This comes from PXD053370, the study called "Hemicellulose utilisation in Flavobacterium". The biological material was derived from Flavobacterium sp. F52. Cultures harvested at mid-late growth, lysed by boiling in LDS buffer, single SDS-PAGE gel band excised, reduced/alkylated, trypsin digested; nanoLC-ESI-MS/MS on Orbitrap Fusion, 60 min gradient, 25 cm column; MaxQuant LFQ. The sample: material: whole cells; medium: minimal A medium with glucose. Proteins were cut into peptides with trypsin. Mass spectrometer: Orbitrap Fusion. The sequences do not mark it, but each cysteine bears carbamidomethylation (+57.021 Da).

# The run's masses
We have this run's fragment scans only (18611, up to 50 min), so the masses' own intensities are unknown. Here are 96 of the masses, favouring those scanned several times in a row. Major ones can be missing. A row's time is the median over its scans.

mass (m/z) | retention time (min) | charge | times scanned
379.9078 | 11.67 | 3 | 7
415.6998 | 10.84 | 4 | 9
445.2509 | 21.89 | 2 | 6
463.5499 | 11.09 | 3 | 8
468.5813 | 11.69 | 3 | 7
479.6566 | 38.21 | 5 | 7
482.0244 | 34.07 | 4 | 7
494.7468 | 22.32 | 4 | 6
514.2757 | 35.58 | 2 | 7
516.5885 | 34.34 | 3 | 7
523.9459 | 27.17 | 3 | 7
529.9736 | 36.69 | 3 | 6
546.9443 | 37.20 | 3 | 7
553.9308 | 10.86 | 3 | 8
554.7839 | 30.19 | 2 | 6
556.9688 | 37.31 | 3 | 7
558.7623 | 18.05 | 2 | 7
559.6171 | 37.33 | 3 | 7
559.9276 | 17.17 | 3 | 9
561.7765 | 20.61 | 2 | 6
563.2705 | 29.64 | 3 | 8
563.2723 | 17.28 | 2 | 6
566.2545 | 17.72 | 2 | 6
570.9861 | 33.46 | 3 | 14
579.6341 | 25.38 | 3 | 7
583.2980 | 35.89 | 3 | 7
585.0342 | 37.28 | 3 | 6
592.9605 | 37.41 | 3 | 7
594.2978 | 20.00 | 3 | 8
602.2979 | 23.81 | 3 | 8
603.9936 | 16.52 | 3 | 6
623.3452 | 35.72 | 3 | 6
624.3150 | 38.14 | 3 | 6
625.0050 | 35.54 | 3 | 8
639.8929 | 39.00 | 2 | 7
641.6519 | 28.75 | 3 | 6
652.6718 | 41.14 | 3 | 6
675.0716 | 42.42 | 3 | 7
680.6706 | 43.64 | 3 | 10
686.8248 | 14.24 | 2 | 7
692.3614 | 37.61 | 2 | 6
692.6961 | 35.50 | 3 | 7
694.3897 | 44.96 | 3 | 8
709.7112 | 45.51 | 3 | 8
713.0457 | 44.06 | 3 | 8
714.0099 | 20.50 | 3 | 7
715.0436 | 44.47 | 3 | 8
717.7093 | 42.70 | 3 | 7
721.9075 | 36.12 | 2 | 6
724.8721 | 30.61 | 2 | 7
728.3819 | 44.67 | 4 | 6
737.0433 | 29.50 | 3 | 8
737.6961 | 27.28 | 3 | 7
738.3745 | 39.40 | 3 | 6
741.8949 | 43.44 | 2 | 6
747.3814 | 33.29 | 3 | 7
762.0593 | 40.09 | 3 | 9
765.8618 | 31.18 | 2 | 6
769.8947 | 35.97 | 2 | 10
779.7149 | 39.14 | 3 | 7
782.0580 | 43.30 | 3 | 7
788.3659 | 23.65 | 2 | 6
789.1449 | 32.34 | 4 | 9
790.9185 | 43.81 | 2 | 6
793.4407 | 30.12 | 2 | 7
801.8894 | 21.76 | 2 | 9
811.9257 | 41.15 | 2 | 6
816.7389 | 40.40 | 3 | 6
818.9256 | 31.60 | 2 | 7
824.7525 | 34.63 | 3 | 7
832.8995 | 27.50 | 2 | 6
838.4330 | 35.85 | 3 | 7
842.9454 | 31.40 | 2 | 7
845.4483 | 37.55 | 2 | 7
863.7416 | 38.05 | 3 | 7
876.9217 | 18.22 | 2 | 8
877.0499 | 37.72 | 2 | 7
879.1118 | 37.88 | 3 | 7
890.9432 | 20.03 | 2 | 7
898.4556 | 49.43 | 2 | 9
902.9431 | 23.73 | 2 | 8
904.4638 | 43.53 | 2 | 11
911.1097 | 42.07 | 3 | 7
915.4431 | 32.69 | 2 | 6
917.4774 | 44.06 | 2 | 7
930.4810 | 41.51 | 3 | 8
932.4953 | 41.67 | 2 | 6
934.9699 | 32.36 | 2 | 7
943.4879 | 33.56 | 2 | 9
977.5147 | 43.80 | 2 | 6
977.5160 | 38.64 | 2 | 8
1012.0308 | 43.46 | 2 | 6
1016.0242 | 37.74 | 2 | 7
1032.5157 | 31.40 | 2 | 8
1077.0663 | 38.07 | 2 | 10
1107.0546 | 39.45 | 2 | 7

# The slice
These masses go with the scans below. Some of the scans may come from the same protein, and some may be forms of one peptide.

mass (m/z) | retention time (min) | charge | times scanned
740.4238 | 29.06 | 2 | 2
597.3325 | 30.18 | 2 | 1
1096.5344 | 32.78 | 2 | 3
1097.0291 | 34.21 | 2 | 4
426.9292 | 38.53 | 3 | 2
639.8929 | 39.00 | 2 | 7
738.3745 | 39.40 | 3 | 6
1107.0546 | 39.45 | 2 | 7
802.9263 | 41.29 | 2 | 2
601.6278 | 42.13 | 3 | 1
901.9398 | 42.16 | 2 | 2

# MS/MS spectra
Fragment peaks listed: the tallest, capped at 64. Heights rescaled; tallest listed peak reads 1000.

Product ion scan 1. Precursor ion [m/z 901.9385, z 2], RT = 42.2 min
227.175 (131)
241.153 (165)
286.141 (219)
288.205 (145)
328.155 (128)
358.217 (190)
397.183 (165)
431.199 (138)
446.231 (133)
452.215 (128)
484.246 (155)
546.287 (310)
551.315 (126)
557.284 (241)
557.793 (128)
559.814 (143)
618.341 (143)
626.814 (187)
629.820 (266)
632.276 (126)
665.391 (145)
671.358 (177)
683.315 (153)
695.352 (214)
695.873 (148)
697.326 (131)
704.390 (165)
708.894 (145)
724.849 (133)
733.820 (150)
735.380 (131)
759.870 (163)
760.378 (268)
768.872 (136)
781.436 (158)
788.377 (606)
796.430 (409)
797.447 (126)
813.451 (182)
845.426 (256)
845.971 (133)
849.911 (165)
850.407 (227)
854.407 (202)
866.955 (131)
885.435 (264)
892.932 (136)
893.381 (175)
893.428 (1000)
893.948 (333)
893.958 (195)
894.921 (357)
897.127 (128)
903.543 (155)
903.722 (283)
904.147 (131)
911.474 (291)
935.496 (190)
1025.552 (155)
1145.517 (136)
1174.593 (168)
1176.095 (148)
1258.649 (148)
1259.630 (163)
Putative peptide: NLGEMSFLDHLEELR 99%
Protein: Sec-independent protein translocase protein TatC (tatC, A0A444VVU6, Flavobacterium anhuiense)
Labelled peaks: 288.205 (y2 +LR), 546.287 (y4 +EE), 796.430 (y6 +HL), 911.474 (y7 +D), 1258.649 (y10 +SFL), 629.820 (y10^2), 695.352 (y11^2 +M), 759.870 (y12^2 +E), 788.377 (y13^2 +G), 632.276 (b6), 892.932 (parent-H2O^2), 893.428 (parent-NH3^2), 431.199 (int. LGEM), 760.378 (y12^2 iso1)

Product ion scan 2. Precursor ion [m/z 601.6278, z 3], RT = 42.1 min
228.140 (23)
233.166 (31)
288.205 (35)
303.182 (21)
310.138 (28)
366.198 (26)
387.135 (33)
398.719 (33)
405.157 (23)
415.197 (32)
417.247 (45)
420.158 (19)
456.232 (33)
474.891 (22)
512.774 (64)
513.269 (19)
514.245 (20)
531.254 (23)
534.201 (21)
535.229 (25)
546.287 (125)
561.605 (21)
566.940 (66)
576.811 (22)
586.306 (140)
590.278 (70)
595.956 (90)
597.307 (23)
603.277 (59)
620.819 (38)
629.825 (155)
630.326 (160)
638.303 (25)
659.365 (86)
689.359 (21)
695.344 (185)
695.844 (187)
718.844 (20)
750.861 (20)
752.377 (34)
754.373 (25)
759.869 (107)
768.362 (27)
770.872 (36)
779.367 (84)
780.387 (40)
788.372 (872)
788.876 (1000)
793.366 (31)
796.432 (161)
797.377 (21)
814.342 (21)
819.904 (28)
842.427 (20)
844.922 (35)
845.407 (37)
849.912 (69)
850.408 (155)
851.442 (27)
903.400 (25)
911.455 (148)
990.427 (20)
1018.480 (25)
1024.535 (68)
Same neutral mass as scan 1, in a different charge state and at about the same time. The peaks in common include scan 1's y2, y4, y6, y7, y10^2, y11^2, y12^2 and y13^2.
Putative peptide: NLGEMSFLDHLEELR 99%
Protein: Sec-independent protein translocase protein TatC (tatC, A0A444VVU6, Flavobacterium anhuiense)
Labelled peaks: 288.205 (y2 +LR), 417.247 (y3 +E), 546.287 (y4 +E), 659.365 (y5 +L), 796.432 (y6 +H), 398.719 (y6^2), 911.455 (y7 +D), 456.232 (y7^2), 1024.535 (y8 +L), 512.774 (y8^2), 586.306 (y9^2 +F), 629.825 (y10^2 +S), 695.344 (y11^2 +M), 759.869 (y12^2 +E), 788.372 (y13^2 +G), 844.922 (y14^2 +L), 620.819 (y10-H2O^2), 750.861 (y12-H2O^2), 779.367 (y13-H2O^2), 990.427 (b9-NH3), 595.956 (parent-NH3^3), 630.326 (y10^2 iso1), 695.844 (y11^2 iso1), 788.876 (y13^2 iso1)

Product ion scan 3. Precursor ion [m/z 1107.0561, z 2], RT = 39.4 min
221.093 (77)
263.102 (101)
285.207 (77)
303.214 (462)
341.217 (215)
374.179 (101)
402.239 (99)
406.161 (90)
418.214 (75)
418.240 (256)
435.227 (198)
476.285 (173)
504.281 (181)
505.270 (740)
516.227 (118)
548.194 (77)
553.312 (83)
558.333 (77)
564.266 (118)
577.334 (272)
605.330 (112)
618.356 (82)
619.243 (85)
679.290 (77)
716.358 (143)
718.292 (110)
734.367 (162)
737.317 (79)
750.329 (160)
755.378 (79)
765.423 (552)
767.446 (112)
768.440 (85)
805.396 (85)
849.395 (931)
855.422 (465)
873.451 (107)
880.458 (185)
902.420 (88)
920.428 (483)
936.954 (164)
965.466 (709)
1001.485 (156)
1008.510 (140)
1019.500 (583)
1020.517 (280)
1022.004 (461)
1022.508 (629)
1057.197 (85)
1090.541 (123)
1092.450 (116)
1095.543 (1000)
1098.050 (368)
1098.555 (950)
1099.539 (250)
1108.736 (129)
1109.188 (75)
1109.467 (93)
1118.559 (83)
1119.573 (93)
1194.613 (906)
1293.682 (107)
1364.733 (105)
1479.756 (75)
Putative peptide: GILGYTEDAVVSQDFISDKR 99%
Protein: Glyceraldehyde-3-phosphate dehydrogenase (gapA, A0A1G5HCQ8, Flavobacterium anhuiense)
Labelled peaks: 303.214 (y2 +KR), 418.240 (y3 +D), 505.270 (y4 +S), 618.356 (y5 +I), 765.423 (y6 +F), 880.458 (y7 +D), 1008.510 (y8 +Q), 1095.543 (y9 +S), 1194.613 (y10 +V), 1293.682 (y11 +V), 1364.733 (y12 +A), 1479.756 (y13 +D), 855.422 (y15^2 +TE), 936.954 (y16^2 +Y), 965.466 (y17^2 +G), 1022.004 (y18^2 +L), 341.217 (b4), 504.281 (b5 +Y), 605.330 (b6 +T), 734.367 (b7 +E), 849.395 (b8 +D), 920.428 (b9 +A), 1019.500 (b10 +V), 1118.559 (b11 +V), 716.358 (b7-H2O), 902.420 (b9-H2O), 1001.485 (b10-H2O), 476.285 (a5), 577.334 (a6), 1098.050 (parent-H2O^2), 1098.555 (parent-NH3^2), 221.093 (int. GY), 263.102 (int. DF), 435.227 (int. LGYT), 1022.508 (y18^2 iso1)

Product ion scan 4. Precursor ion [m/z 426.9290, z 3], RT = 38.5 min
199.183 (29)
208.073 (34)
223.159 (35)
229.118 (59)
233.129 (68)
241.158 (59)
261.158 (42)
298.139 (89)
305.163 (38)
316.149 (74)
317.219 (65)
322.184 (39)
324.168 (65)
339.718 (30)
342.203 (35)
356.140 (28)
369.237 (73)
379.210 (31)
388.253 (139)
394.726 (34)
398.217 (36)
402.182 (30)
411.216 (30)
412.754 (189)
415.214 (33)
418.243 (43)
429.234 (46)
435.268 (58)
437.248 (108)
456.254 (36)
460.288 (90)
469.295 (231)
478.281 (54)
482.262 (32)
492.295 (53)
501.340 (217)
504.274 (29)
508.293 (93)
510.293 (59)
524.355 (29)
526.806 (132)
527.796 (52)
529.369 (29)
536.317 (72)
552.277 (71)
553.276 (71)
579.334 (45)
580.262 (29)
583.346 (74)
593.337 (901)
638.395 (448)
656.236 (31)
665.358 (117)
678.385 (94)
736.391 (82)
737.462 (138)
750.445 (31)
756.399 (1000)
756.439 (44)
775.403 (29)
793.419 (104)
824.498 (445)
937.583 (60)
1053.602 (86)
Putative peptide: LIDLSVHIAGLK 99%
Protein: Glyceraldehyde-3-phosphate dehydrogenase (gapA, A0A1G5HCQ8, Flavobacterium anhuiense)
Labelled peaks: 317.219 (y3 +GLK), 388.253 (y4 +A), 501.340 (y5 +I), 638.395 (y6 +H), 737.462 (y7 +V), 369.237 (y7^2), 824.498 (y8 +S), 412.754 (y8^2), 937.583 (y9 +L), 469.295 (y9^2), 526.806 (y10^2 +D), 583.346 (y11^2 +I), 342.203 (b3 +LID), 510.293 (b10^2), 460.288 (y9-H2O^2), 199.183 (a2), 298.139 (int. DLS-H2O), 316.149 (int. DLS), 322.184 (int. HIA), 324.168 (int. SVH), 379.210 (int. HIAG), 429.234 (int. IDLS), 437.248 (int. LSVH)

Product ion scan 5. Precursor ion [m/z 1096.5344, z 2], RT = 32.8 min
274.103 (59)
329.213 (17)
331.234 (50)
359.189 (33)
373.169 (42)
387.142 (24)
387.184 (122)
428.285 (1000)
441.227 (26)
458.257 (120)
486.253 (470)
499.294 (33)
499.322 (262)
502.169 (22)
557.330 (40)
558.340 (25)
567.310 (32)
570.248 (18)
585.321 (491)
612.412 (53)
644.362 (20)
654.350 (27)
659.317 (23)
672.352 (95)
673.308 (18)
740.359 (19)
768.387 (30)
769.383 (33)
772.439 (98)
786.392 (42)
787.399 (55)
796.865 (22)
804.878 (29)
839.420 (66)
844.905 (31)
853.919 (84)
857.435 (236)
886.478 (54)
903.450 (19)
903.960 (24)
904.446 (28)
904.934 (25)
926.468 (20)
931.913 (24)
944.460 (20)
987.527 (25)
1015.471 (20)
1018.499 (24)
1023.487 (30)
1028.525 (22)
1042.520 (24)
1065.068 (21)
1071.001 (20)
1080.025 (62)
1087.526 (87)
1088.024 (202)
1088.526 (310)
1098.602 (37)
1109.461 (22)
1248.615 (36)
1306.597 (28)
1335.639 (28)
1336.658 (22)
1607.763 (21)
Putative peptide: ASDLVVSNASCTTNCLAPLAK 99%
Protein: Glyceraldehyde-3-phosphate dehydrogenase (gapA, A0A1G5HCQ8, Flavobacterium anhuiense)
Labelled peaks: 331.234 (y3 +LAK), 428.285 (y4 +P), 499.322 (y5 +A), 612.412 (y6 +L), 772.439 (y7 +C), 886.478 (y8 +N), 987.527 (y9 +T), 1248.615 (y11 +CT), 1335.639 (y12 +S), 1607.763 (y15 +SNA), 853.919 (y16^2 +V), 903.450 (y17^2 +V), 274.103 (b3 +ASD), 387.184 (b4 +L), 486.253 (b5 +V), 585.321 (b6 +V), 672.352 (b7 +S), 786.392 (b8 +N), 857.435 (b9 +A), 944.460 (b10 +S), 1306.597 (b13 +CTT), 659.317 (y12-H2O^2), 844.905 (y16-H2O^2), 567.310 (b6-H2O), 654.350 (b7-H2O), 768.387 (b8-H2O), 769.383 (b8-NH3), 839.420 (b9-H2O), 926.468 (b10-H2O), 359.189 (a4), 458.257 (a5), 557.330 (a6), 644.362 (a7), 1087.526 (parent-H2O^2), 1088.024 (parent-NH3^2), 1088.526 (parent-NH3^2 iso1)

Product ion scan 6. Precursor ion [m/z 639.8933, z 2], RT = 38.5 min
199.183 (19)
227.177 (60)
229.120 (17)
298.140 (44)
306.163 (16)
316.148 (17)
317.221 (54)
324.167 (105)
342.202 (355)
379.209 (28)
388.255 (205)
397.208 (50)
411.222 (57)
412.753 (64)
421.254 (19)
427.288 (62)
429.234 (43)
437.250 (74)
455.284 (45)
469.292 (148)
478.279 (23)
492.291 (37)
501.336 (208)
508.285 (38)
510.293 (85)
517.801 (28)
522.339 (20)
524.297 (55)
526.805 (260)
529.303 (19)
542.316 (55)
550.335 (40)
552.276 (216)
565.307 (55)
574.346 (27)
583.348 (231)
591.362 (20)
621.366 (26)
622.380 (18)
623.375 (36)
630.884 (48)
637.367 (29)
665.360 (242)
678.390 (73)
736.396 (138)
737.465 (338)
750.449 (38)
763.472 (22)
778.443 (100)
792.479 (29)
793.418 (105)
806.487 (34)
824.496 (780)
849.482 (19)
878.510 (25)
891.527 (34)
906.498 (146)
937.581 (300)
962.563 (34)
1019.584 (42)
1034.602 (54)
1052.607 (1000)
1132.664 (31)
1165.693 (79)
Same neutral mass as scan 4, at another charge and at about the same time. The peaks in common include that scan's y5, y7, y8, y8^2, y9, y9^2, y10^2 and y11^2.
Putative peptide: LIDLSVHIAGLK 99%
Protein: Glyceraldehyde-3-phosphate dehydrogenase (gapA, A0A1G5HCQ8, Flavobacterium anhuiense)
Labelled peaks: 317.221 (y3 +GLK), 388.255 (y4 +A), 501.336 (y5 +I), 737.465 (y7 +VH), 824.496 (y8 +S), 412.753 (y8^2), 937.581 (y9 +L), 469.292 (y9^2), 1052.607 (y10 +D), 526.805 (y10^2), 1165.693 (y11 +I), 583.348 (y11^2), 227.177 (b2 +LI), 342.202 (b3 +D), 455.284 (b4 +L), 542.316 (b5 +S), 778.443 (b7 +VH), 891.527 (b8 +I), 962.563 (b9 +A), 1019.584 (b10 +G), 510.293 (b10^2), 1132.664 (b11 +L), 621.366 (y6-NH3), 806.487 (y8-H2O), 1034.602 (y10-H2O), 517.801 (y10-H2O^2), 574.346 (y11-H2O^2), 524.297 (b5-H2O), 623.375 (b6-H2O), 199.183 (a2), 427.288 (a4), 750.449 (a7), 630.884 (parent-H2O^2), 229.120 (int. ID), 298.140 (int. DLS-H2O), 316.148 (int. DLS), 324.167 (int. SVH), 379.209 (int. HIAG), 421.254 (int. VHIA), 429.234 (int. IDLS), 437.250 (int. LSVH)

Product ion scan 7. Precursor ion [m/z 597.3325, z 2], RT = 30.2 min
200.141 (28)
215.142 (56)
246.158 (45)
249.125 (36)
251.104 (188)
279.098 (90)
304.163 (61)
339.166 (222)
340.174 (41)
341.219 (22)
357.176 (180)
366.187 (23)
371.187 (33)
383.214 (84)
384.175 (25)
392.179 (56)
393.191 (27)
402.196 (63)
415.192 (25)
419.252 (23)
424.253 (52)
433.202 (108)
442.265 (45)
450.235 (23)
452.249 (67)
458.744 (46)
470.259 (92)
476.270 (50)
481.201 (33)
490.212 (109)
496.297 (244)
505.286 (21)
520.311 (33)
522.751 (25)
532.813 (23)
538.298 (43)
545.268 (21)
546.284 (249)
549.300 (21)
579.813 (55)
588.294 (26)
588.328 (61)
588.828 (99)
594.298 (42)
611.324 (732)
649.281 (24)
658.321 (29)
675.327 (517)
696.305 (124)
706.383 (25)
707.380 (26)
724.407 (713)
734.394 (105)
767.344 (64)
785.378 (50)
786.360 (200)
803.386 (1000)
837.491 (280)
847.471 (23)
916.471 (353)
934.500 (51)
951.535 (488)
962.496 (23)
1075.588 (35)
Putative peptide: EINLIDLHAR 99%
Protein: Por secretion system C-terminal sorting domain-containing protein (SAMN02927916_3875, A0ABY0M0V5, Flavobacterium anhuiense)
Labelled peaks: 246.158 (y2 +AR), 383.214 (y3 +H), 496.297 (y4 +L), 611.324 (y5 +D), 724.407 (y6 +I), 837.491 (y7 +L), 419.252 (y7^2), 951.535 (y8 +N), 476.270 (y8^2), 532.813 (y9^2 +I), 357.176 (b3 +EIN), 470.259 (b4 +L), 366.187 (y3-NH3), 594.298 (y5-NH3), 707.380 (y6-NH3), 934.500 (y8-NH3), 339.166 (b3-H2O), 452.249 (b4-H2O), 442.265 (a4), 588.328 (parent-H2O^2), 341.219 (int. INL)
Probable second peptide in the scan: DYIQEIEER, 2+, precursor 597.78. Ions: 279.098 (b2), 304.163 (y2), 392.179 (b3), 433.202 (y3), 546.284 (y4), 649.281 (b5), 675.327 (y5), 803.386 (y6), 916.471 (y7)

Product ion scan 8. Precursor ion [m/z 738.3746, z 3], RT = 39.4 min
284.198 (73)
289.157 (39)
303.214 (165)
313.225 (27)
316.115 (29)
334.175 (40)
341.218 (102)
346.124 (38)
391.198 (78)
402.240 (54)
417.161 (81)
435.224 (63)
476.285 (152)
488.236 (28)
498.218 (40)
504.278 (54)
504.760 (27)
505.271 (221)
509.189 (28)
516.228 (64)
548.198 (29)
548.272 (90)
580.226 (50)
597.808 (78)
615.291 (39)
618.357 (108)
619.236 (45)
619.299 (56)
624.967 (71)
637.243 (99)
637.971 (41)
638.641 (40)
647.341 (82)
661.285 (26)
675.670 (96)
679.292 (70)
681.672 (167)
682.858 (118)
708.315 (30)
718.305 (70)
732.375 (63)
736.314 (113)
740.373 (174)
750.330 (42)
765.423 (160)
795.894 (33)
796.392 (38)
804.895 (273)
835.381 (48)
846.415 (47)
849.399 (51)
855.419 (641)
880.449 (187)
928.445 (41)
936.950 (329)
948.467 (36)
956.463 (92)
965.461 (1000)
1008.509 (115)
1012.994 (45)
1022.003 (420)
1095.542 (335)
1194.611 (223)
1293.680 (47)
The same neutral mass as scan 3, at another charge and at about the same time. The peaks in common include scan 3's y8, y9, y10, y11, y15^2, y16^2, y17^2 and y18^2.
Putative peptide: GILGYTEDAVVSQDFISDKR 99%
Protein: Glyceraldehyde-3-phosphate dehydrogenase (gapA, A0A1G5HCQ8, Flavobacterium anhuiense)
Labelled peaks: 303.214 (y2 +KR), 505.271 (y4 +SD), 618.357 (y5 +I), 765.423 (y6 +F), 880.449 (y7 +D), 1008.509 (y8 +Q), 504.760 (y8^2), 1095.542 (y9 +S), 548.272 (y9^2), 1194.611 (y10 +V), 597.808 (y10^2), 1293.680 (y11 +V), 647.341 (y11^2), 682.858 (y12^2 +A), 740.373 (y13^2 +D), 804.895 (y14^2 +E), 855.419 (y15^2 +T), 936.950 (y16^2 +Y), 965.461 (y17^2 +G), 1022.003 (y18^2 +L), 681.672 (y18^3), 284.198 (b3 +GIL), 341.218 (b4 +G), 504.278 (b5 +Y), 849.399 (b8 +TED), 795.894 (y14-H2O^2), 846.415 (y15-H2O^2), 928.445 (y16-NH3^2), 956.463 (y17-H2O^2), 1012.994 (y18-H2O^2), 313.225 (a4), 476.285 (a5), 732.375 (parent-H2O^3), 316.115 (int. EDA), 334.175 (int. LGY), 346.124 (int. TED), 417.161 (int. TEDA), 435.224 (int. LGYT), 509.189 (int. YTED), 796.392 (y14-H2O^2 iso1)

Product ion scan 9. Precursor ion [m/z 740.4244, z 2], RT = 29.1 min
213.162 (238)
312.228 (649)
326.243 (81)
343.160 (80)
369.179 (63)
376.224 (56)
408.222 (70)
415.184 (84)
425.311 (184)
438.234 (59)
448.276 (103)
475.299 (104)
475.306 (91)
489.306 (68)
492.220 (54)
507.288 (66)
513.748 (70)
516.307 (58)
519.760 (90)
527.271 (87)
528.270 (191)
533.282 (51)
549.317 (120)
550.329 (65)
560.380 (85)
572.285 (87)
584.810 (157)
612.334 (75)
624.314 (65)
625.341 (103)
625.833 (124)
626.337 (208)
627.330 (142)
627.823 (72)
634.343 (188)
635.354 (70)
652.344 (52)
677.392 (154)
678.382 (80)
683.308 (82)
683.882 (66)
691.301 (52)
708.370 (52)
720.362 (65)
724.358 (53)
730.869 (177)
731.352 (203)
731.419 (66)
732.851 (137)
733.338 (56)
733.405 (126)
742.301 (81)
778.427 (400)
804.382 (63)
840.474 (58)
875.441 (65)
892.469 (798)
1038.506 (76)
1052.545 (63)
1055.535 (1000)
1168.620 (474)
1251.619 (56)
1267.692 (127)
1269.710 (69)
Putative peptide: LVVIYNTQTTTVK 99%
Protein: Por secretion system C-terminal sorting domain-containing protein (SAMN02927916_3875, A0ABY0M0V5, Flavobacterium anhuiense)
Labelled peaks: 448.276 (y4), 549.317 (y5 +T), 778.427 (y7 +TQ), 892.469 (y8 +N), 1055.535 (y9 +Y), 528.270 (y9^2), 1168.620 (y10 +I), 584.810 (y10^2), 1267.692 (y11 +V), 634.343 (y11^2), 683.882 (y12^2 +V), 213.162 (b2 +LV), 312.228 (b3 +V), 425.311 (b4 +I), 875.441 (y8-NH3), 1038.506 (y9-NH3), 519.760 (y9-NH3^2), 625.341 (y11-H2O^2), 625.833 (y11-NH3^2), 731.419 (parent-H2O^2), 376.224 (int. VIY)

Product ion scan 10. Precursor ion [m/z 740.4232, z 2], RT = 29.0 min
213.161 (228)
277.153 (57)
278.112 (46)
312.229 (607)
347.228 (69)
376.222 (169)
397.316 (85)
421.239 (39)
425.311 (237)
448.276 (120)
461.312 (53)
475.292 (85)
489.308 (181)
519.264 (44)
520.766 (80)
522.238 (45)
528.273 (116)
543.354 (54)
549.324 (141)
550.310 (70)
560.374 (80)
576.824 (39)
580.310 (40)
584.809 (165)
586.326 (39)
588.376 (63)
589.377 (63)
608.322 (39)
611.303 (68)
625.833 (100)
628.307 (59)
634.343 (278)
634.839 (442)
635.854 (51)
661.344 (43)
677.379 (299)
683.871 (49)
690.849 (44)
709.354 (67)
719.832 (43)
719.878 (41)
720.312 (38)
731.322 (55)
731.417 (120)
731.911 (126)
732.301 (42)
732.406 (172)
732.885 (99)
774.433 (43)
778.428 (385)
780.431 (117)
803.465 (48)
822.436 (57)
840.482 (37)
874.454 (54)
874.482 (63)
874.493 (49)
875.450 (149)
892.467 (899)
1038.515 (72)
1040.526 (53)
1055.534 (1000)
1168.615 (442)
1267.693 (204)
The same precursor as scan 9 and at about the same time. Recurring here: scan 9's y8, y9, y9^2, y10, y10^2, y11, y11^2 and y12^2.
Putative peptide: LVVIYNTQTTTVK 99%
Protein: Por secretion system C-terminal sorting domain-containing protein (SAMN02927916_3875, A0ABY0M0V5, Flavobacterium anhuiense)
Labelled peaks: 347.228 (y3 +TVK), 448.276 (y4 +T), 549.324 (y5 +T), 677.379 (y6 +Q), 778.428 (y7 +T), 892.467 (y8 +N), 1055.534 (y9 +Y), 528.273 (y9^2), 1168.615 (y10 +I), 584.809 (y10^2), 1267.693 (y11 +V), 634.343 (y11^2), 683.871 (y12^2 +V), 213.161 (b2 +LV), 312.229 (b3 +V), 425.311 (b4 +I), 588.376 (b5 +Y), 803.465 (b7 +NT), 874.454 (y8-H2O), 875.450 (y8-NH3), 1038.515 (y9-NH3), 519.264 (y9-H2O^2), 625.833 (y11-NH3^2), 397.316 (a4), 731.417 (parent-H2O^2), 731.911 (parent-NH3^2), 277.153 (int. IY), 278.112 (int. YN), 376.222 (int. VIY), 475.292 (int. VVIY), 732.406 (parent-NH3^2 iso1)

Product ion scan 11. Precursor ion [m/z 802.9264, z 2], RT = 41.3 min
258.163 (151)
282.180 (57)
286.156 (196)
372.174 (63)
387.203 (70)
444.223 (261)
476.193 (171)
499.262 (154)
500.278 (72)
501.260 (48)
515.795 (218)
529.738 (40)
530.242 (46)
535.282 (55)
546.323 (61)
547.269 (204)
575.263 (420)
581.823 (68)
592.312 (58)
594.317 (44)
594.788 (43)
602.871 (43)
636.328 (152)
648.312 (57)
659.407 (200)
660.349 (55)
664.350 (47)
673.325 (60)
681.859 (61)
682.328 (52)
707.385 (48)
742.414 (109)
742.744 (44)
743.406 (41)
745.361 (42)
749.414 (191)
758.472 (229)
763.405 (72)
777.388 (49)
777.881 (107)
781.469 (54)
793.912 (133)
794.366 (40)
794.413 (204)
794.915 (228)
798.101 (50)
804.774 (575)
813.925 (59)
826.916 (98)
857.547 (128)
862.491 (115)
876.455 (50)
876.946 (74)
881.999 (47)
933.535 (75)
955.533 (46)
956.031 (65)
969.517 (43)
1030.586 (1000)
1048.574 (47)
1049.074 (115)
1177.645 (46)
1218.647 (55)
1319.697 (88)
Putative peptide: WVTGMPALLTSATTR 99%
Labelled peaks: 535.282 (y5), 636.328 (y6 +T), 749.414 (y7 +L), 862.491 (y8 +L), 933.535 (y9 +A), 1030.586 (y10 +P), 515.795 (y10^2), 1218.647 (y12 +GM), 1319.697 (y13 +T), 660.349 (y13^2), 286.156 (b2 +WV), 387.203 (b3 +T), 444.223 (b4 +G), 575.263 (b5 +M), 969.517 (b9), 258.163 (a2), 547.269 (a5), 793.912 (parent-H2O^2), 794.413 (parent-NH3^2), 282.180 (int. PAL), 794.915 (parent-NH3^2 iso1)

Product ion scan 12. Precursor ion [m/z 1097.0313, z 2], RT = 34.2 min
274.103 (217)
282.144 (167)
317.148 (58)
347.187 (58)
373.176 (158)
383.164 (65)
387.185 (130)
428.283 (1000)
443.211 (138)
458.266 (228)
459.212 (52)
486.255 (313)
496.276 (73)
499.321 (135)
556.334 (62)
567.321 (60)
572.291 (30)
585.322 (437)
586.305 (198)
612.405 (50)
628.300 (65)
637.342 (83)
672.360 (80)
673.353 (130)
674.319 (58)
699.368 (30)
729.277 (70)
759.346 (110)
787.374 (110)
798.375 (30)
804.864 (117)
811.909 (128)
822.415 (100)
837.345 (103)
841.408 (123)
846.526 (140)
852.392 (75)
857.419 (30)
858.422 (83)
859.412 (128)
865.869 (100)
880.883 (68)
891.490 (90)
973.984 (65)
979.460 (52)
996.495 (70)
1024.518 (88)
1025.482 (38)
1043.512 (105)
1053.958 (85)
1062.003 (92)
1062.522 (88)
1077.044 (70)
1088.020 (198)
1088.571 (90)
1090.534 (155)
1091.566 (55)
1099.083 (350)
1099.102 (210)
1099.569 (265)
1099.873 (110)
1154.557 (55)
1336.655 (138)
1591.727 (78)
Relative to scan 5, this peptide measures about 0.99 Da heavier. Shared peaks include scan 5's b3, b4, b5, b6, b7, y4, y5 and y6. Shifted by that mass: scan 5's b8 to 787.374, b9 to 858.422.
Putative peptide: ASDLVVSN(+0.98)ASCTTNCLAPLAK 95%
Protein: Glyceraldehyde-3-phosphate dehydrogenase (gapA, A0A1G5HCQ8, Flavobacterium anhuiense)
Labelled peaks: 428.283 (y4), 499.321 (y5 +A), 612.405 (y6 +L), 1088.571 (y10), 804.864 (y15^2), 274.103 (b3 +ASD), 387.185 (b4 +L), 486.255 (b5 +V), 585.322 (b6 +V), 672.360 (b7 +S), 787.374 (b8 +N(+0.98)), 858.422 (b9 +A), 1591.727 (y15-NH3), 567.321 (b6-H2O), 1088.020 (parent-H2O^2)

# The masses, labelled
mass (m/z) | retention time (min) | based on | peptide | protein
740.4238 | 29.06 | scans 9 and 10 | LVVIYNTQTTTVK | Por secretion system C-terminal sorting domain-containing protein (A0ABY0M0V5)
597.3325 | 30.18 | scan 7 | EINLIDLHAR | Por secretion system C-terminal sorting domain-containing protein (A0ABY0M0V5)
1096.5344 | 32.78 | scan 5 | ASDLVVSNASCTTNCLAPLAK | gapA
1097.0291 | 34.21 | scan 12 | ASDLVVSN(+0.98)ASCTTNCLAPLAK | gapA
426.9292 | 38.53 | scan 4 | LIDLSVHIAGLK | gapA
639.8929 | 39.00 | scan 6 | LIDLSVHIAGLK | gapA
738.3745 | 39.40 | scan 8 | GILGYTEDAVVSQDFISDKR | gapA
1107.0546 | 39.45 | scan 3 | GILGYTEDAVVSQDFISDKR | gapA
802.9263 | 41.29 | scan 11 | WVTGMPALLTSATTR | -
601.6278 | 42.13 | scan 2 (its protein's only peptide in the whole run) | NLGEMSFLDHLEELR | tatC (rests on one peptide)
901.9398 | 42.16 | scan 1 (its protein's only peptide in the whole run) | NLGEMSFLDHLEELR | tatC (rests on one peptide)

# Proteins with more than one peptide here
- Scans 3, 4, 5, 6, 8 and 12: 3 peptides of Glyceraldehyde-3-phosphate dehydrogenase (gapA, A0A1G5HCQ8, Flavobacterium anhuiense). These scans cover residues 141-161, 271-290 and 323-334 of its 334 residues.
- Scans 7, 9 and 10: 2 peptides of Por secretion system C-terminal sorting domain-containing protein (SAMN02927916_3875, A0ABY0M0V5, Flavobacterium anhuiense). These scans cover residues 836-848 and 906-915 of its 1147 residues.